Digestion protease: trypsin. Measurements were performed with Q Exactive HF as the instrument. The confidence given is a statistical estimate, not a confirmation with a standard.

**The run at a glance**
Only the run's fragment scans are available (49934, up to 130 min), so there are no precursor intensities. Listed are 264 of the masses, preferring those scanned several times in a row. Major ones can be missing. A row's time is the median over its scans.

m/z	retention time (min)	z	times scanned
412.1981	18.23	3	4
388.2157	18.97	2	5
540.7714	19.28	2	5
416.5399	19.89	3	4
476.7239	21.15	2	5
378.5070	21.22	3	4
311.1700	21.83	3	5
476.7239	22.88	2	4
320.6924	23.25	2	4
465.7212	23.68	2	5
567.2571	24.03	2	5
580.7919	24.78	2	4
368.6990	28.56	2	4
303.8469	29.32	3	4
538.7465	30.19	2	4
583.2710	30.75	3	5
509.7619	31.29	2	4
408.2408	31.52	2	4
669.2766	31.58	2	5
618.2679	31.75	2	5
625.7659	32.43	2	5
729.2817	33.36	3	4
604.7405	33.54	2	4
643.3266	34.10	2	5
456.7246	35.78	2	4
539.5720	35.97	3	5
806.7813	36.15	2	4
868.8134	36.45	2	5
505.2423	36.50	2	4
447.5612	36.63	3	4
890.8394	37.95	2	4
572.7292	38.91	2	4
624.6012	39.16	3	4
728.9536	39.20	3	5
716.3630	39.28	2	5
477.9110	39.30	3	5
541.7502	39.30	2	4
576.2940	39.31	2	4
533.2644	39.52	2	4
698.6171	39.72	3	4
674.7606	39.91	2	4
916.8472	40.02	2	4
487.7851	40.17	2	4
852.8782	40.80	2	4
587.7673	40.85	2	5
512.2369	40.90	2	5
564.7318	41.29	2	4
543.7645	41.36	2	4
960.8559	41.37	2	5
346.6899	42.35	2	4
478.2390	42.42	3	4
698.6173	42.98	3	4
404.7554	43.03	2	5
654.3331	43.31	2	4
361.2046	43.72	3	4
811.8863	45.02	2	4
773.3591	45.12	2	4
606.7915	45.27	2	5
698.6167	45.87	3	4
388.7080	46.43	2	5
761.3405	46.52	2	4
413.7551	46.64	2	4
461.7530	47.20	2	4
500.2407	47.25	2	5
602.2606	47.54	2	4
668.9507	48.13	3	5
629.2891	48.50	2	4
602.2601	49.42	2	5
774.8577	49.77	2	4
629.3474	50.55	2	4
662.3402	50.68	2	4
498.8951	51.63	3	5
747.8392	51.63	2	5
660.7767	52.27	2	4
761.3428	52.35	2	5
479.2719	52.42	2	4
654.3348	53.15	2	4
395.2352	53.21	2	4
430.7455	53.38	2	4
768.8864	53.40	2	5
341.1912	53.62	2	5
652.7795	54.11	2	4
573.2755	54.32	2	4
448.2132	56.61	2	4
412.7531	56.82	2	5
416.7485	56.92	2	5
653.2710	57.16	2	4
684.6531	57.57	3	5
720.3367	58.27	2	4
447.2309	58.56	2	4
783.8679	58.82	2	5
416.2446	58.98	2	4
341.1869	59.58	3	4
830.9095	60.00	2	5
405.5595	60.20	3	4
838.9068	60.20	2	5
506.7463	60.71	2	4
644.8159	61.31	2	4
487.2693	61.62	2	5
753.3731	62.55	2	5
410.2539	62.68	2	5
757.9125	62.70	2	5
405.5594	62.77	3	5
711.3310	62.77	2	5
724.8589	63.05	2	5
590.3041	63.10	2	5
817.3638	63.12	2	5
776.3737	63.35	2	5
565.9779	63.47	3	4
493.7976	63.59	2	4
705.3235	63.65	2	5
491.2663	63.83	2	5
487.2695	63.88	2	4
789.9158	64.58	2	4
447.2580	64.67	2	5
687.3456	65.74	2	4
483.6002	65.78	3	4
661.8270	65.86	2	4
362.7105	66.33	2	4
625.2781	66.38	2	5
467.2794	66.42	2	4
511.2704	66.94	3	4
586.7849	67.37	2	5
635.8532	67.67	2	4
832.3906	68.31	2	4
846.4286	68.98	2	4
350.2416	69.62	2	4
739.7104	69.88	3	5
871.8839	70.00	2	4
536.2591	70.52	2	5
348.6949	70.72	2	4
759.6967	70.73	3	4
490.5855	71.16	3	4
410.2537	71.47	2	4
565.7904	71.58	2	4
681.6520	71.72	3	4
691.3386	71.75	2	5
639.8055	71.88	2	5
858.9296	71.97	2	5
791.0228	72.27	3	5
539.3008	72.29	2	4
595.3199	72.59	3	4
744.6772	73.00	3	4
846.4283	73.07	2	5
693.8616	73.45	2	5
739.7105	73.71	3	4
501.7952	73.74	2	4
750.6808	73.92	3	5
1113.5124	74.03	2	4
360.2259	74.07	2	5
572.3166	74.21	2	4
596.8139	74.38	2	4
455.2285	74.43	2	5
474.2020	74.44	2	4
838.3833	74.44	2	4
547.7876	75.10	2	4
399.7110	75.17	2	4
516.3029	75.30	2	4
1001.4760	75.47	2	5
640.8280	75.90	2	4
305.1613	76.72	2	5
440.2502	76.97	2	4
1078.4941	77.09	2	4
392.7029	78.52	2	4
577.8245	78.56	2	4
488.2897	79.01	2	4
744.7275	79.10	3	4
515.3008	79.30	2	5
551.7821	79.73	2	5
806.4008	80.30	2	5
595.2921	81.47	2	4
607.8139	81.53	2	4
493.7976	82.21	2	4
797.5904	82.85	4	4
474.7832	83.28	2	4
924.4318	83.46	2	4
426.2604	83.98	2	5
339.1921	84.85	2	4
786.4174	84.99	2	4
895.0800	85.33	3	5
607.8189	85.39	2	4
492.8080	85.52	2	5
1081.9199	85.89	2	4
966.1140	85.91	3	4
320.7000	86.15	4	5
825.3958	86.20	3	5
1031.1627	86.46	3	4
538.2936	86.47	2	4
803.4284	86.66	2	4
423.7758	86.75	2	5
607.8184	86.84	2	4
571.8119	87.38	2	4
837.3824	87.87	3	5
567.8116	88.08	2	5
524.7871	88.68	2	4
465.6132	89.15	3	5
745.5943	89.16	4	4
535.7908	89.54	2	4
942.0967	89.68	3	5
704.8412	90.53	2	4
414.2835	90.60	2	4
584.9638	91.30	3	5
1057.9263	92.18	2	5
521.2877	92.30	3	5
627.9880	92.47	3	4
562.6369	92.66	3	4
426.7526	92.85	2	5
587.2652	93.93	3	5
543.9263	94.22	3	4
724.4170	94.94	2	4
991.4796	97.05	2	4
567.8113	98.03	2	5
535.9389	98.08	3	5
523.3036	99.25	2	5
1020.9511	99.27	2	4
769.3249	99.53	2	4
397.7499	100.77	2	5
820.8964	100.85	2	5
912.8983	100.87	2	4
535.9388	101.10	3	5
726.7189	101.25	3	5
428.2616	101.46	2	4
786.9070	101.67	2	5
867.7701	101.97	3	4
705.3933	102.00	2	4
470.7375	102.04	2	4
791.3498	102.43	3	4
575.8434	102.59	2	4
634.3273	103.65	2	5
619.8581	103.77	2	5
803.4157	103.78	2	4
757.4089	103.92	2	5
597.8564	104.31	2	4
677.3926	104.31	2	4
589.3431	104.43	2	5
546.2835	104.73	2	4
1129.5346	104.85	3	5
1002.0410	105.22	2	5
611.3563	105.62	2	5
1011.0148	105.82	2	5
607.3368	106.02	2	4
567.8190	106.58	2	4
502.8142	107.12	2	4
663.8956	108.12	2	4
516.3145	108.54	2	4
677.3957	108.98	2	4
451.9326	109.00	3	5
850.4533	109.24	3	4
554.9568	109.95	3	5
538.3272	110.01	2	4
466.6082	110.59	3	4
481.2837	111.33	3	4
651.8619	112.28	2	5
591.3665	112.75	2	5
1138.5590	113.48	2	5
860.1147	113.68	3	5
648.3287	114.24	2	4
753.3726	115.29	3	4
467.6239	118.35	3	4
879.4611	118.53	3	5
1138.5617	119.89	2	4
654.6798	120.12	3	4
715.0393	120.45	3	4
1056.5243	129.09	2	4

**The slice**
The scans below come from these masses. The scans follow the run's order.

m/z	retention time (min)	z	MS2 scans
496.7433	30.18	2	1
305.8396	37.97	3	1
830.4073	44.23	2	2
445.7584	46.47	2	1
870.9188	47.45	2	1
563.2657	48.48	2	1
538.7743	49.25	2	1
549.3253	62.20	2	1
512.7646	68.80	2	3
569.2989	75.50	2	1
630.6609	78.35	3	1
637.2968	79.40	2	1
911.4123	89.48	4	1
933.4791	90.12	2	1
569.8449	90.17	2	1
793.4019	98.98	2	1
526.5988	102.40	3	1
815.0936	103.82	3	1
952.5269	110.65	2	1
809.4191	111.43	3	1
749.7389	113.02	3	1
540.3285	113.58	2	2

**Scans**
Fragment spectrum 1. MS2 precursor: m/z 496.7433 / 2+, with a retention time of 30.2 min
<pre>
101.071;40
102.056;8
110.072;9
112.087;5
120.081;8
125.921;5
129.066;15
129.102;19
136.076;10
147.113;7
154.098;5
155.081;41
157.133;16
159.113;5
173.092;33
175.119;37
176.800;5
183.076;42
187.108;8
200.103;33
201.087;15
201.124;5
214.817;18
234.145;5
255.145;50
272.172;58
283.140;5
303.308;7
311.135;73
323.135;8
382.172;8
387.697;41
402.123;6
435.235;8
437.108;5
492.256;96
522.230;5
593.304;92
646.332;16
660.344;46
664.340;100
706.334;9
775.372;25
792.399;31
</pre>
Match: EAQATGYPR, 99%
Identified fragments: [(175.119, "y1"), (272.172, "y2"), (435.235, "y3"), (492.256, "y4"), (593.304, "y5"), (664.340, "y6"), (792.399, "y7"), (201.087, "b2"), (255.145, "y2-NH3"), (646.332, "y6-H2O"), (775.372, "y7-NH3"), (387.697, "y7-H2O++"), (183.076, "b2-H2O"), (311.135, "b3-H2O"), (382.172, "b4-H2O"), (102.056, "a1"), (173.092, "a2"), (200.103, "internal-AQ"), (101.071, "immonium Q"), (112.087, "immonium R-NH3"), (136.076, "immonium Y")]

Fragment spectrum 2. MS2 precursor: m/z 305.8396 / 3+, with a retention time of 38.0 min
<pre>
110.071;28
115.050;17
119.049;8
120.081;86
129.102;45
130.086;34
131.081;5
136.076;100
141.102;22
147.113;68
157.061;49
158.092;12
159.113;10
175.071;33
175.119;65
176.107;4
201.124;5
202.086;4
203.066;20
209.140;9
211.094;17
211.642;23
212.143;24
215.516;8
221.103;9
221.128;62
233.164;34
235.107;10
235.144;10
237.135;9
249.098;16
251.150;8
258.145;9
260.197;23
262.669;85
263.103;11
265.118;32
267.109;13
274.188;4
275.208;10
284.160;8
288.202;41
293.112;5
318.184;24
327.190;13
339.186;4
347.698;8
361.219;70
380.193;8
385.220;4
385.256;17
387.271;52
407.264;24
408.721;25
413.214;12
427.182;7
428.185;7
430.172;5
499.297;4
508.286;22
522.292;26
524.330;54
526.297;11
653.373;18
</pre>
Match: VYEHVLR, 99%
Identified fragments: [(175.119, "y1"), (288.202, "y2"), (387.271, "y3"), (524.330, "y4"), (262.669, "y4++"), (653.373, "y5"), (327.190, "y5++"), (408.721, "y6++"), (158.092, "y1-NH3"), (318.184, "y5-H2O++"), (235.144, "a2"), (430.172, "internal-YEH"), (110.071, "immonium H"), (136.076, "immonium Y")]

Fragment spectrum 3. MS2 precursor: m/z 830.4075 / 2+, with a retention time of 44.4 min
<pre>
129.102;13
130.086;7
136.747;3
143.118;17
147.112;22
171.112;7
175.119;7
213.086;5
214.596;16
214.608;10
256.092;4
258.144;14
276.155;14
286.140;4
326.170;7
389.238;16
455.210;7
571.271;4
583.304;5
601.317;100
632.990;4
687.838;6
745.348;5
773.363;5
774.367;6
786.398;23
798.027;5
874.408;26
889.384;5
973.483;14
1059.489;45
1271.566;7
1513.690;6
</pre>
Match: AVN(deam)GTDKVTGDPDLEK, 99%
Identified fragments: [(147.112, "y1"), (276.155, "y2"), (389.238, "y3"), (601.317, "y5"), (773.363, "y7"), (874.408, "y8"), (973.483, "y9"), (687.838, "y13++"), (745.348, "y14++"), (171.112, "b2"), (286.140, "b3"), (786.398, "b8"), (1059.489, "b11"), (1271.566, "b13"), (1513.690, "b15"), (129.102, "y1-H2O"), (130.086, "y1-NH3"), (583.304, "y5-H2O"), (143.118, "a2"), (258.144, "a3"), (213.086, "internal-DP"), (326.170, "internal-PDL"), (455.210, "internal-PDLE")]

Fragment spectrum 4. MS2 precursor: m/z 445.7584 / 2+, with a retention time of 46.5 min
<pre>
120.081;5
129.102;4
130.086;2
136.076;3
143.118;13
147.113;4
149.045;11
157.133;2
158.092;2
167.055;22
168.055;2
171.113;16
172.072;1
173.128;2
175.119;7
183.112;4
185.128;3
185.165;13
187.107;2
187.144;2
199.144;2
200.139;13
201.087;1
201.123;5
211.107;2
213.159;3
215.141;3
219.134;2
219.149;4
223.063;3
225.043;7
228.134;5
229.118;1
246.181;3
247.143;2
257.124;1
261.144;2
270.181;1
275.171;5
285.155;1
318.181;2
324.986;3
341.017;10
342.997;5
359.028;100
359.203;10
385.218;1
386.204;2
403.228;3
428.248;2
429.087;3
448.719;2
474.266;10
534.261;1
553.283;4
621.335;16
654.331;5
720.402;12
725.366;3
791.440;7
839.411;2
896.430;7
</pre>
Match: VAVFAQGAK, 99%
Identified fragments: [(147.113, "y1"), (275.171, "y3"), (403.228, "y4"), (474.266, "y5"), (621.335, "y6"), (720.402, "y7"), (791.440, "y8"), (171.113, "b2"), (270.181, "b3"), (129.102, "y1-H2O"), (130.086, "y1-NH3"), (200.139, "y2-H2O"), (201.123, "y2-NH3"), (385.218, "y4-H2O"), (386.204, "y4-NH3"), (143.118, "a2"), (257.124, "internal-AQG"), (318.181, "internal-AVF"), (120.081, "immonium F")]
Likely interfering peptide: LVNLGNATGHPSR (3+, m/z 445.91): y1 175.119, b2 213.159, y3 359.203, y5 553.283, y6 654.331, y7 725.366, y8 839.411, y9 896.430

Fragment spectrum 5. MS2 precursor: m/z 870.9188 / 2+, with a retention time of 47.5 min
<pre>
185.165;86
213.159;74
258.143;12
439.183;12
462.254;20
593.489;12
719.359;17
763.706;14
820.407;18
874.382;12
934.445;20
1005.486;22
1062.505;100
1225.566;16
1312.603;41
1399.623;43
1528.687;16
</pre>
Match: VLESSYGANTEQSVEK, 99%
Identified fragments: [(462.254, "y4"), (719.359, "y6"), (820.407, "y7"), (934.445, "y8"), (1005.486, "y9"), (1062.505, "y10"), (1225.566, "y11"), (1312.603, "y12"), (1399.623, "y13"), (1528.687, "y14"), (213.159, "b2"), (258.143, "y2-H2O"), (185.165, "a2")]

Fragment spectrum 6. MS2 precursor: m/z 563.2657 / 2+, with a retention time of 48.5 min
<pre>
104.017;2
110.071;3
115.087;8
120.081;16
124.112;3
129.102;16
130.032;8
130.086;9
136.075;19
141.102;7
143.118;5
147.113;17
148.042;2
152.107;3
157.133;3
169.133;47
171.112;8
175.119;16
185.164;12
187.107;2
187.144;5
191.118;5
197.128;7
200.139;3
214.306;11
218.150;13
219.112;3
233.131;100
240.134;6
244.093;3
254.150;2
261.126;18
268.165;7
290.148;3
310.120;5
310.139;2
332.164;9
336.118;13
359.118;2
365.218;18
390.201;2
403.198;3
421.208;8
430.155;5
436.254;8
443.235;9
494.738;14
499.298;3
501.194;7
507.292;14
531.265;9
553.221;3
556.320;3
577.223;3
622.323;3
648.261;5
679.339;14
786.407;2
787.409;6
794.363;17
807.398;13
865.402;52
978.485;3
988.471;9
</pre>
Match: M(ox)IADGDAAFAK, 99%
Identified fragments: [(147.113, "y1"), (218.150, "y2"), (365.218, "y3"), (436.254, "y4"), (507.292, "y5"), (254.150, "y5++"), (622.323, "y6"), (679.339, "y7"), (794.363, "y8"), (865.402, "y9"), (978.485, "y10"), (261.126, "b2"), (332.164, "b3"), (129.102, "y1-H2O"), (130.086, "y1-NH3"), (200.139, "y2-H2O"), (197.128, "b2-CH4SO"), (268.165, "b3-CH4SO"), (233.131, "a2"), (531.265, "p-CH4SO++"), (191.118, "internal-AF-CO"), (219.112, "internal-AF"), (244.093, "internal-ADG"), (290.148, "internal-AAF"), (359.118, "internal-ADGD"), (120.081, "immonium F")]

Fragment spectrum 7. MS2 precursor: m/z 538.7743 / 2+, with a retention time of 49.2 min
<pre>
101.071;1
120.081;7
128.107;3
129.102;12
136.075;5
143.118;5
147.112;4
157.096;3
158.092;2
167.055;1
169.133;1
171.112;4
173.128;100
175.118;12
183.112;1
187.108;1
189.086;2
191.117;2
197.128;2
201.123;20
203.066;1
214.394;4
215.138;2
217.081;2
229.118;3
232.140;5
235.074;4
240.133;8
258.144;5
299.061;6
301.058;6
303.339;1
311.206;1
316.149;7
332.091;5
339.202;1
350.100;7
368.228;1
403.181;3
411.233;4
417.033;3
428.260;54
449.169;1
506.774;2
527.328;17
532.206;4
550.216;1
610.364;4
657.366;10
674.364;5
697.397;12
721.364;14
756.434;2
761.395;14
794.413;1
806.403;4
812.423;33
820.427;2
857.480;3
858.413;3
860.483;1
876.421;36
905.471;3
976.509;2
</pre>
Match: SIDSM(ox)VPVGR, 99%
Identified fragments: [(175.118, "y1"), (232.140, "y2"), (428.260, "y4"), (527.328, "y5"), (674.364, "y6"), (761.395, "y7"), (876.421, "y8"), (201.123, "b2"), (316.149, "b3"), (403.181, "b4"), (550.216, "b5"), (158.092, "y1-NH3"), (411.233, "y4-NH3"), (610.364, "y6-CH4SO"), (697.397, "y7-CH4SO"), (812.423, "y8-CH4SO"), (858.413, "y8-H2O"), (183.112, "b2-H2O"), (532.206, "b5-H2O"), (173.128, "a2"), (506.774, "p-CH4SO++"), (129.102, "internal-VG-CO"), (157.096, "internal-VG"), (169.133, "internal-VP-CO"), (197.128, "internal-VP"), (203.066, "internal-DS"), (229.118, "internal-ID"), (235.074, "internal-SM(ox)"), (332.091, "internal-DSM(ox)-H2O"), (350.100, "internal-DSM(ox)"), (449.169, "internal-DSM(ox)V")]

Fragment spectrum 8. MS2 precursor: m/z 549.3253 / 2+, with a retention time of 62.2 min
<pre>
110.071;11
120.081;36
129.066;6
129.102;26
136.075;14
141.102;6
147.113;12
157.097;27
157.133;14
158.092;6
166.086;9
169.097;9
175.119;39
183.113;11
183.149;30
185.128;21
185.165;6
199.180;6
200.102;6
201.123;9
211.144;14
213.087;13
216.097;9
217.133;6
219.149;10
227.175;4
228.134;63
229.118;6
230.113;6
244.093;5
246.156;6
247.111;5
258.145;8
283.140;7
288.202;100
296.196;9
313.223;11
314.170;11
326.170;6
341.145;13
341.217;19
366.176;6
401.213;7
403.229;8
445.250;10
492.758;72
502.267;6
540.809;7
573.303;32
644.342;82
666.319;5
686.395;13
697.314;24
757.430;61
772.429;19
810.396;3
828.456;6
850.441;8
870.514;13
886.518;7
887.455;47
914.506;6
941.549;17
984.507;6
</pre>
Match: GVALIAQAQAR, 99%
Identified fragments: [(175.119, "y1"), (246.156, "y2"), (445.250, "y4"), (644.342, "y6"), (757.430, "y7"), (870.514, "y8"), (941.549, "y9"), (157.097, "b2"), (228.134, "b3"), (341.217, "b4"), (158.092, "y1-NH3"), (129.102, "a2"), (313.223, "a4"), (540.809, "p-NH3++")]

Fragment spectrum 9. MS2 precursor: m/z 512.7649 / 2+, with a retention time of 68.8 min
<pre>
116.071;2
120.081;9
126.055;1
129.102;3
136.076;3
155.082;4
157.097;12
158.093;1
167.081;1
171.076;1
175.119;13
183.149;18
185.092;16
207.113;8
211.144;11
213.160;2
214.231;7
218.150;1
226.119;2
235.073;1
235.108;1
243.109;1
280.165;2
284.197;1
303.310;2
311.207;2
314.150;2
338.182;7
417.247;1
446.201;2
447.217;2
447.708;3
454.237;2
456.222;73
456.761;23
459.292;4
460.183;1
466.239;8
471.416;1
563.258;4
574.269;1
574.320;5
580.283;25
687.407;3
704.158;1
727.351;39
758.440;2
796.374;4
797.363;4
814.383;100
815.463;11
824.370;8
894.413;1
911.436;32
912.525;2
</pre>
Match: LPSFNQYR, 99%
Identified fragments: [(175.119, "y1"), (338.182, "y2"), (466.239, "y3"), (580.283, "y4"), (727.351, "y5"), (814.383, "y6"), (911.436, "y7"), (456.222, "y7++"), (211.144, "b2"), (158.093, "y1-NH3"), (563.258, "y4-NH3"), (796.374, "y6-H2O"), (797.363, "y6-NH3"), (894.413, "y7-NH3"), (447.217, "y7-H2O++"), (447.708, "y7-NH3++"), (280.165, "b3-H2O"), (183.149, "a2"), (157.097, "internal-PS-CO"), (167.081, "internal-PS-H2O"), (185.092, "internal-PS"), (207.113, "internal-SF-CO"), (235.108, "internal-SF"), (243.109, "internal-NQ"), (446.201, "internal-PSFN"), (120.081, "immonium F"), (136.076, "immonium Y")]
Likely interfering peptide: IPGAIDLQAK (2+, m/z 513.30): y2 218.150, y4 459.292, y5 574.320, y6 687.407, y7 758.440, y8 815.463

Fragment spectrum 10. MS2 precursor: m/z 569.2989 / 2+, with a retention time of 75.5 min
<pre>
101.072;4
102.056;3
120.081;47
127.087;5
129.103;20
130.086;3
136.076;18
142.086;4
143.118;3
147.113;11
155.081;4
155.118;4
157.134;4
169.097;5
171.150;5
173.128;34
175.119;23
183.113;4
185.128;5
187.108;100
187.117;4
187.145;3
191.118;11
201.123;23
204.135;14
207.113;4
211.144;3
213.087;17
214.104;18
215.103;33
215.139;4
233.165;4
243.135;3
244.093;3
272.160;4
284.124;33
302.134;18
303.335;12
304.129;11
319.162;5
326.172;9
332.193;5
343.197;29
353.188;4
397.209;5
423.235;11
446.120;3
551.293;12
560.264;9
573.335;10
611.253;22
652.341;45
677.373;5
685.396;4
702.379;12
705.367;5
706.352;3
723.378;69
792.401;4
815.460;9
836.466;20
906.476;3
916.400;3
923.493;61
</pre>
Match: DVSLATQFTR, 99%
Identified fragments: [(175.119, "y1"), (423.235, "y3"), (551.293, "y4"), (652.341, "y5"), (723.378, "y6"), (836.466, "y7"), (923.493, "y8"), (215.103, "b2"), (302.134, "b3"), (705.367, "y6-H2O"), (706.352, "y6-NH3"), (353.188, "y6-H2O++"), (284.124, "b3-H2O"), (397.209, "b4-H2O"), (187.108, "a2"), (157.134, "internal-LA-CO"), (173.128, "internal-SL-CO"), (183.113, "internal-SL-H2O"), (185.128, "internal-LA"), (201.123, "internal-SL"), (272.160, "internal-SLA"), (101.072, "immonium Q"), (120.081, "immonium F")]

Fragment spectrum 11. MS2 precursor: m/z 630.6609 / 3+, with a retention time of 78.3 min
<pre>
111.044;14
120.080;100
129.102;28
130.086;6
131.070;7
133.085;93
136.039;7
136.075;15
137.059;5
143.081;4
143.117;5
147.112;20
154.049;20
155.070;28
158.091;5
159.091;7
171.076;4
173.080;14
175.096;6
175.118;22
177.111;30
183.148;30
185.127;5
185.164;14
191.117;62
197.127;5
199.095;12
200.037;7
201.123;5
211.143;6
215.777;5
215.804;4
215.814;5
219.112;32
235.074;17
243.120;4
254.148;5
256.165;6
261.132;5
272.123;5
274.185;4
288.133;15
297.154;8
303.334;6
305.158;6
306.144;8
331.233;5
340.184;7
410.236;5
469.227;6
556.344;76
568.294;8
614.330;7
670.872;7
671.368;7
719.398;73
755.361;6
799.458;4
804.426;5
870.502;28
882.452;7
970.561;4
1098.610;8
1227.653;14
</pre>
Match: FASM(ox)PIEEVAKDPQALK, 99%
Identified fragments: [(147.112, "y1"), (331.233, "y3"), (556.344, "y5"), (671.368, "y6"), (799.458, "y7"), (870.502, "y8"), (1098.610, "y10"), (1227.653, "y11"), (614.330, "y11++"), (670.872, "y12++"), (719.398, "y13++"), (219.112, "b2"), (306.144, "b3"), (129.102, "y1-H2O"), (130.086, "y1-NH3"), (288.133, "b3-H2O"), (191.117, "a2"), (183.148, "internal-PI-CO"), (185.127, "internal-AL"), (211.143, "internal-PI"), (235.074, "internal-SM(ox)"), (297.154, "internal-PQA"), (340.184, "internal-PIE"), (410.236, "internal-PQAL"), (469.227, "internal-PIEE"), (568.294, "internal-PIEEV"), (120.080, "immonium F")]

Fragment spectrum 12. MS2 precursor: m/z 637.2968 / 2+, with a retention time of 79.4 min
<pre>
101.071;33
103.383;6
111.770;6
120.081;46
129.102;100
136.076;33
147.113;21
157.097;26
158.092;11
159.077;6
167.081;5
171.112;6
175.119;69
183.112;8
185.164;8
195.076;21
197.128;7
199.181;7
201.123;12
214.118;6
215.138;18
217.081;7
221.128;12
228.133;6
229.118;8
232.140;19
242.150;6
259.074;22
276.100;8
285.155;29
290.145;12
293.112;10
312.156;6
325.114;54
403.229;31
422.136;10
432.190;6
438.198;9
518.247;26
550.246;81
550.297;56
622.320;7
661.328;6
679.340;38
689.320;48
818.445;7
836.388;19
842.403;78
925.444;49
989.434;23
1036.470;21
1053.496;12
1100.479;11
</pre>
Match: GVQM(ox)YEFLDR, 99%
Identified fragments: [(175.119, "y1"), (290.145, "y2"), (403.229, "y3"), (550.297, "y4"), (679.340, "y5"), (842.403, "y6"), (989.434, "y7"), (157.097, "b2"), (285.155, "b3"), (432.190, "b4"), (158.092, "y1-NH3"), (661.328, "y5-H2O"), (925.444, "y7-CH4SO"), (1053.496, "y8-CH4SO"), (1100.479, "y8-NH3"), (550.246, "y8-H2O++"), (129.102, "a2"), (201.123, "internal-LD-CO"), (228.133, "internal-VQ"), (229.118, "internal-LD"), (276.100, "internal-QM(ox)"), (293.112, "internal-YE"), (101.071, "immonium Q"), (120.081, "immonium F"), (136.076, "immonium Y")]

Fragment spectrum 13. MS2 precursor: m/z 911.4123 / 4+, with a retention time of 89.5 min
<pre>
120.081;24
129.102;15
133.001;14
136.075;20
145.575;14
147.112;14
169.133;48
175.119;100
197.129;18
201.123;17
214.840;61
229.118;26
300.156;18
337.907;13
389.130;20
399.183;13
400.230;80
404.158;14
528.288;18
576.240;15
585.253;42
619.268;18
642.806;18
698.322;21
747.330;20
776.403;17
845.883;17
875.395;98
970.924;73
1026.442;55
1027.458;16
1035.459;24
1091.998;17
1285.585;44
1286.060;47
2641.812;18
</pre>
Match: LDAATM(ox)QQPVSDADLQ(deam)SYYDQHQDQFTQPQR selected as M+1, 50%; or LDAATM(ox)QQPVSDADLQSYYDQHQDQFTQPQR selected as M+2, 35%
The 1 Da shift has two readings: isotope or deamidation.
Identified fragments, taking the likeliest candidate: [(175.119, "y1"), (400.230, "y3"), (528.288, "y4"), (776.403, "y6"), (642.806, "y10++"), (845.883, "y13++"), (970.924, "y15++"), (1035.459, "y16++"), (1091.998, "y17++"), (1286.060, "y21++"), (229.118, "b2"), (300.156, "b3"), (619.268, "b6"), (747.330, "b7"), (875.395, "b8"), (698.322, "y11-NH3++"), (1026.442, "y16-H2O++"), (201.123, "a2"), (169.133, "internal-PV-CO"), (197.129, "internal-PV"), (389.130, "internal-SDAD"), (404.158, "internal-M(ox)QQ"), (585.253, "internal-PVSDAD"), (120.081, "immonium F"), (136.075, "immonium Y")]

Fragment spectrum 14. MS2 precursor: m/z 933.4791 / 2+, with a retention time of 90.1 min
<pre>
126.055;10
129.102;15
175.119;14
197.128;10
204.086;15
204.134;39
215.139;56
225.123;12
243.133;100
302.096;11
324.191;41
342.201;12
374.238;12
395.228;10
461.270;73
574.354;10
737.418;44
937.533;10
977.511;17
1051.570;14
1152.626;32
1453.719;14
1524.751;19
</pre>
Match: ELVADDATNTVYISGIGK, 99%
Identified fragments: [(204.134, "y2"), (374.238, "y4"), (461.270, "y5"), (574.354, "y6"), (737.418, "y7"), (937.533, "y9"), (1051.570, "y10"), (1152.626, "y11"), (1453.719, "y14"), (1524.751, "y15"), (243.133, "b2"), (342.201, "b3"), (129.102, "y1-H2O"), (225.123, "b2-H2O"), (324.191, "b3-H2O"), (395.228, "b4-H2O"), (215.139, "a2"), (302.096, "internal-ADD")]

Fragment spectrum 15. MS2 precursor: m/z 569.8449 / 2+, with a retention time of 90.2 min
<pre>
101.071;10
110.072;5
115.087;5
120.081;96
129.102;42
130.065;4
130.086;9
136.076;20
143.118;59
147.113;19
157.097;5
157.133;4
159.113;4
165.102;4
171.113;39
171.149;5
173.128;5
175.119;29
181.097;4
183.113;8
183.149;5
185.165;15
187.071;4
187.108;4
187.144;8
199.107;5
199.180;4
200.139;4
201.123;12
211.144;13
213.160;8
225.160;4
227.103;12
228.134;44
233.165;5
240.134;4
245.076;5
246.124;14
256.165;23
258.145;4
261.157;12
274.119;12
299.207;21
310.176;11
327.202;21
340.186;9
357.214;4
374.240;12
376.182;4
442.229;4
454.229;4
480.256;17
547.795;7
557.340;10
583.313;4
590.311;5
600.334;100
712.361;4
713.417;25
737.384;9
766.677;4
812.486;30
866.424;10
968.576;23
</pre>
Match: AVGVVIPELNK, 99%
Identified fragments: [(147.113, "y1"), (261.157, "y2"), (374.240, "y3"), (600.334, "y5"), (713.417, "y6"), (357.214, "y6++"), (812.486, "y7"), (968.576, "y9"), (171.113, "b2"), (228.134, "b3"), (327.202, "b4"), (129.102, "y1-H2O"), (130.086, "y1-NH3"), (583.313, "y5-NH3"), (143.118, "a2"), (200.139, "a3"), (299.207, "a4"), (157.097, "internal-VG"), (183.149, "internal-IP-CO"), (185.165, "internal-VI-CO"), (199.107, "internal-PE-CO"), (211.144, "internal-IP"), (213.160, "internal-VI"), (227.103, "internal-PE"), (256.165, "internal-VGV"), (340.186, "internal-IPE"), (454.229, "internal-PELN")]

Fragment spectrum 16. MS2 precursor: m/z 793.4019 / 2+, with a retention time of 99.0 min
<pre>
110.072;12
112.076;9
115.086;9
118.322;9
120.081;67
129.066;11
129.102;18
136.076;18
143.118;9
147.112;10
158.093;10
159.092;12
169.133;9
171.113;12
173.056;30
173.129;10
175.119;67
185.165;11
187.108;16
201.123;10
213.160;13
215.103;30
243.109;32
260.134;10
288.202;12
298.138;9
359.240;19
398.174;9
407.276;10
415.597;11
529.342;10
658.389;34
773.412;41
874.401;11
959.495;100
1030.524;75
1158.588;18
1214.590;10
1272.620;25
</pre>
Match: VDVNQAWDEAVALR, 99%
Identified fragments: [(175.119, "y1"), (288.202, "y2"), (359.240, "y3"), (529.342, "y5"), (658.389, "y6"), (773.412, "y7"), (959.495, "y8"), (1030.524, "y9"), (1158.588, "y10"), (1272.620, "y11"), (215.103, "b2"), (158.093, "y1-NH3"), (187.108, "a2"), (143.118, "internal-AV-CO"), (171.113, "internal-AV"), (243.109, "internal-NQ"), (159.092, "immonium W")]

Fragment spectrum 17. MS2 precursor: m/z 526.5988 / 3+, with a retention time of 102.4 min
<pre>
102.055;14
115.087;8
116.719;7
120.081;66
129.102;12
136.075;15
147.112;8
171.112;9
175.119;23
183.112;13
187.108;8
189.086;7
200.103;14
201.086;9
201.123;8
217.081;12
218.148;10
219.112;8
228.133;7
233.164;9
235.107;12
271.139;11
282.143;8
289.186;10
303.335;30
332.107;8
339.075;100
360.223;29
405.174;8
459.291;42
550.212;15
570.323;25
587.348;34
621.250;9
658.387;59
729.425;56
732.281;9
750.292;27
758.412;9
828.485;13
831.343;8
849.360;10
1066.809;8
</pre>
Match: TDDFAAEVAAQVAAAK, 99%
Identified fragments: [(147.112, "y1"), (218.148, "y2"), (289.186, "y3"), (360.223, "y4"), (459.291, "y5"), (587.348, "y6"), (658.387, "y7"), (729.425, "y8"), (828.485, "y9"), (217.081, "b2"), (332.107, "b3"), (550.212, "b5"), (621.250, "b6"), (750.292, "b7"), (849.360, "b8"), (129.102, "y1-H2O"), (201.123, "y2-NH3"), (570.323, "y6-NH3"), (732.281, "b7-H2O"), (831.343, "b8-H2O"), (189.086, "a2"), (171.112, "internal-VA"), (200.103, "internal-AQ"), (201.086, "internal-AE"), (219.112, "internal-FA"), (228.133, "internal-QV"), (271.139, "internal-AAQ"), (405.174, "internal-DFAA"), (102.055, "immonium E"), (120.081, "immonium F")]

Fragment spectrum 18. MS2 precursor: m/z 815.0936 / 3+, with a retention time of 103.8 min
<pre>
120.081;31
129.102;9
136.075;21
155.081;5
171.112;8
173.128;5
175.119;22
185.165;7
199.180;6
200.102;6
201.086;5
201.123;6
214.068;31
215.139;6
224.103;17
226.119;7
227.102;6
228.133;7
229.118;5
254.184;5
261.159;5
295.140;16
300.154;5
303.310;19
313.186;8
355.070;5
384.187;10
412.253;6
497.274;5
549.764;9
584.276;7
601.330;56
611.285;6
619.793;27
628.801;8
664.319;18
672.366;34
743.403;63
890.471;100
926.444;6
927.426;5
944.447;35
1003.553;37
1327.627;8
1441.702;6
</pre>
Match: QALVEQM(ox)QPGSAALIFAAPEVTR, 99%
Identified fragments: [(175.119, "y1"), (601.330, "y5"), (672.366, "y6"), (743.403, "y7"), (890.471, "y8"), (1003.553, "y9"), (200.102, "b2"), (313.186, "b3"), (412.253, "b4"), (944.447, "b8"), (1327.627, "b13"), (926.444, "b8-H2O"), (927.426, "b8-NH3"), (155.081, "internal-PG"), (173.128, "internal-VT-CO"), (201.123, "internal-VT"), (226.119, "internal-QP"), (227.102, "internal-PE"), (229.118, "internal-VE"), (261.159, "internal-IF"), (384.187, "internal-PGSAA"), (497.274, "internal-PGSAAL"), (120.081, "immonium F")]

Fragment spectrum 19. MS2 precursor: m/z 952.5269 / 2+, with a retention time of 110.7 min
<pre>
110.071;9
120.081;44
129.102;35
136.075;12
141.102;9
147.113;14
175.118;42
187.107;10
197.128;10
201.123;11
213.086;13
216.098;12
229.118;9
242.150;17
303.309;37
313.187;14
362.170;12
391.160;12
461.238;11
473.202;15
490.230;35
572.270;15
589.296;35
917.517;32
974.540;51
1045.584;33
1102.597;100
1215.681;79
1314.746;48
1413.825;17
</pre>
Match: QFDVVVIGAGPGGYIAAIR selected as M+1, 99%
Identified fragments: [(175.118, "y1"), (917.517, "y9"), (974.540, "y10"), (1045.584, "y11"), (1102.597, "y12"), (1215.681, "y13"), (1314.746, "y14"), (1413.825, "y15"), (391.160, "b3"), (490.230, "b4"), (589.296, "b5"), (473.202, "b4-NH3"), (572.270, "b5-NH3"), (242.150, "internal-IGA"), (362.170, "internal-FDV"), (461.238, "internal-FDVV"), (120.081, "immonium F"), (136.075, "immonium Y")]

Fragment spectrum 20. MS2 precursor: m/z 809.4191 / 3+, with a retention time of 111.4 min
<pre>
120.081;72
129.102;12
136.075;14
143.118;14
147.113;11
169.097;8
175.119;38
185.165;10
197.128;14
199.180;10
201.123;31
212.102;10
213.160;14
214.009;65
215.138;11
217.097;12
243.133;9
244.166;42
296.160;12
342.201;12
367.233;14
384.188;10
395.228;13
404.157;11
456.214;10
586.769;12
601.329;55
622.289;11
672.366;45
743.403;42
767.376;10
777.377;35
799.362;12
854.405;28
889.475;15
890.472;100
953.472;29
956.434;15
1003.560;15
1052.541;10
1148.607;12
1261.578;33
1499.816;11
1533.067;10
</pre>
Compared with scan 18, this peptide measures about 17.02 Da lighter. Recurring here: scan 18's y1, y5, y6, y7, y8 and y9. Moved by the same mass: that scan's b3 to 296.160, b4 to 395.228.
Match: (pyro)-QALVEQM(ox)QPGSAALIFAAPEVTR, 90%
Identified fragments: [(175.119, "y1"), (601.329, "y5"), (672.366, "y6"), (743.403, "y7"), (890.472, "y8"), (1003.560, "y9"), (1499.816, "y15"), (296.160, "b3"), (395.228, "b4"), (799.362, "b7"), (367.233, "a4"), (169.097, "internal-AP"), (185.165, "internal-LV-CO"), (201.123, "internal-VT"), (213.160, "internal-LV"), (342.201, "internal-LVE"), (384.188, "internal-PGSAA"), (404.157, "internal-QM(ox)Q"), (120.081, "immonium F")]

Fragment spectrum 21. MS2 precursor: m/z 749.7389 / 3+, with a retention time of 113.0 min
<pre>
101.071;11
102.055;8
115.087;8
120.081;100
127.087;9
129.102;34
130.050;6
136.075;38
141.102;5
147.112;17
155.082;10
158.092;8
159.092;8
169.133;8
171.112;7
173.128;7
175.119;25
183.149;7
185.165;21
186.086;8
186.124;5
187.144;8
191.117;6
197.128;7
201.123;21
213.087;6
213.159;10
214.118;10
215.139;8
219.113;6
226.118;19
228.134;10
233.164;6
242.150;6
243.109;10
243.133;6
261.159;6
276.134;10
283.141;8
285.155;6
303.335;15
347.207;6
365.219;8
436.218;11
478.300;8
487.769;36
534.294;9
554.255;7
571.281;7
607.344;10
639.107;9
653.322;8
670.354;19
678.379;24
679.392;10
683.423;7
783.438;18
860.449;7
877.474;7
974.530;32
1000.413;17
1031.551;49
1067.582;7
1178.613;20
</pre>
Match: none found

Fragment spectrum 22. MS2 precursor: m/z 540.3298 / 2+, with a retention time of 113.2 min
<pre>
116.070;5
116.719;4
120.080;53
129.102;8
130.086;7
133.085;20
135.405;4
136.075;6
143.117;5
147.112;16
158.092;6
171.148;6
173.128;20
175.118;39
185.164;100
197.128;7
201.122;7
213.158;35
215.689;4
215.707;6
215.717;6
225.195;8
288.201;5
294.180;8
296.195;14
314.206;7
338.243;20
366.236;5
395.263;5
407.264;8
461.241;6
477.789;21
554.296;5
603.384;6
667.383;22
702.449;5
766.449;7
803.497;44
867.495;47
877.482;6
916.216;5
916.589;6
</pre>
Match: VLTVLM(ox)LFK, 99%
Identified fragments: [(147.112, "y1"), (294.180, "y2"), (407.264, "y3"), (554.296, "y4"), (667.383, "y5"), (766.449, "y6"), (867.495, "y7"), (213.158, "b2"), (314.206, "b3"), (129.102, "y1-H2O"), (130.086, "y1-NH3"), (603.384, "y5-CH4SO"), (702.449, "y6-CH4SO"), (803.497, "y7-CH4SO"), (296.195, "b3-H2O"), (395.263, "b4-H2O"), (185.164, "a2"), (173.128, "internal-TV-CO"), (201.122, "internal-TV"), (461.241, "internal-TVLM(ox)"), (120.080, "immonium F")]

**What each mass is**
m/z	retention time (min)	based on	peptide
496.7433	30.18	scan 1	EAQATGYPR
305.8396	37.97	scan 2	VYEHVLR
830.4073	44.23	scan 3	AVN(deam)GTDKVTGDPDLEK
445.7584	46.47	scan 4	VAVFAQGAK
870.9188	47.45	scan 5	VLESSYGANTEQSVEK
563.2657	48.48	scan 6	M(ox)IADGDAAFAK
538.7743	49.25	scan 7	SIDSM(ox)VPVGR
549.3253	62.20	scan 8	GVALIAQAQAR
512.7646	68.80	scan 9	LPSFNQYR
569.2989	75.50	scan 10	DVSLATQFTR
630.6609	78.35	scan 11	FASM(ox)PIEEVAKDPQALK
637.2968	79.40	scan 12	GVQM(ox)YEFLDR
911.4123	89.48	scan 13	LDAATM(ox)QQPVSDADLQ(deam)SYYDQHQDQFTQPQR selected as M+1 (uncertain)
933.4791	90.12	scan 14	ELVADDATNTVYISGIGK
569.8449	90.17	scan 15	AVGVVIPELNK
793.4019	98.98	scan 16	VDVNQAWDEAVALR
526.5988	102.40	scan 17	TDDFAAEVAAQVAAAK
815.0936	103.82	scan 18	QALVEQM(ox)QPGSAALIFAAPEVTR
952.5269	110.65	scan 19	QFDVVVIGAGPGGYIAAIR selected as M+1
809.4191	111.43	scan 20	(pyro)-QALVEQM(ox)QPGSAALIFAAPEVTR
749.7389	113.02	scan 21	unlabelled
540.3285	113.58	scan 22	VLTVLM(ox)LFK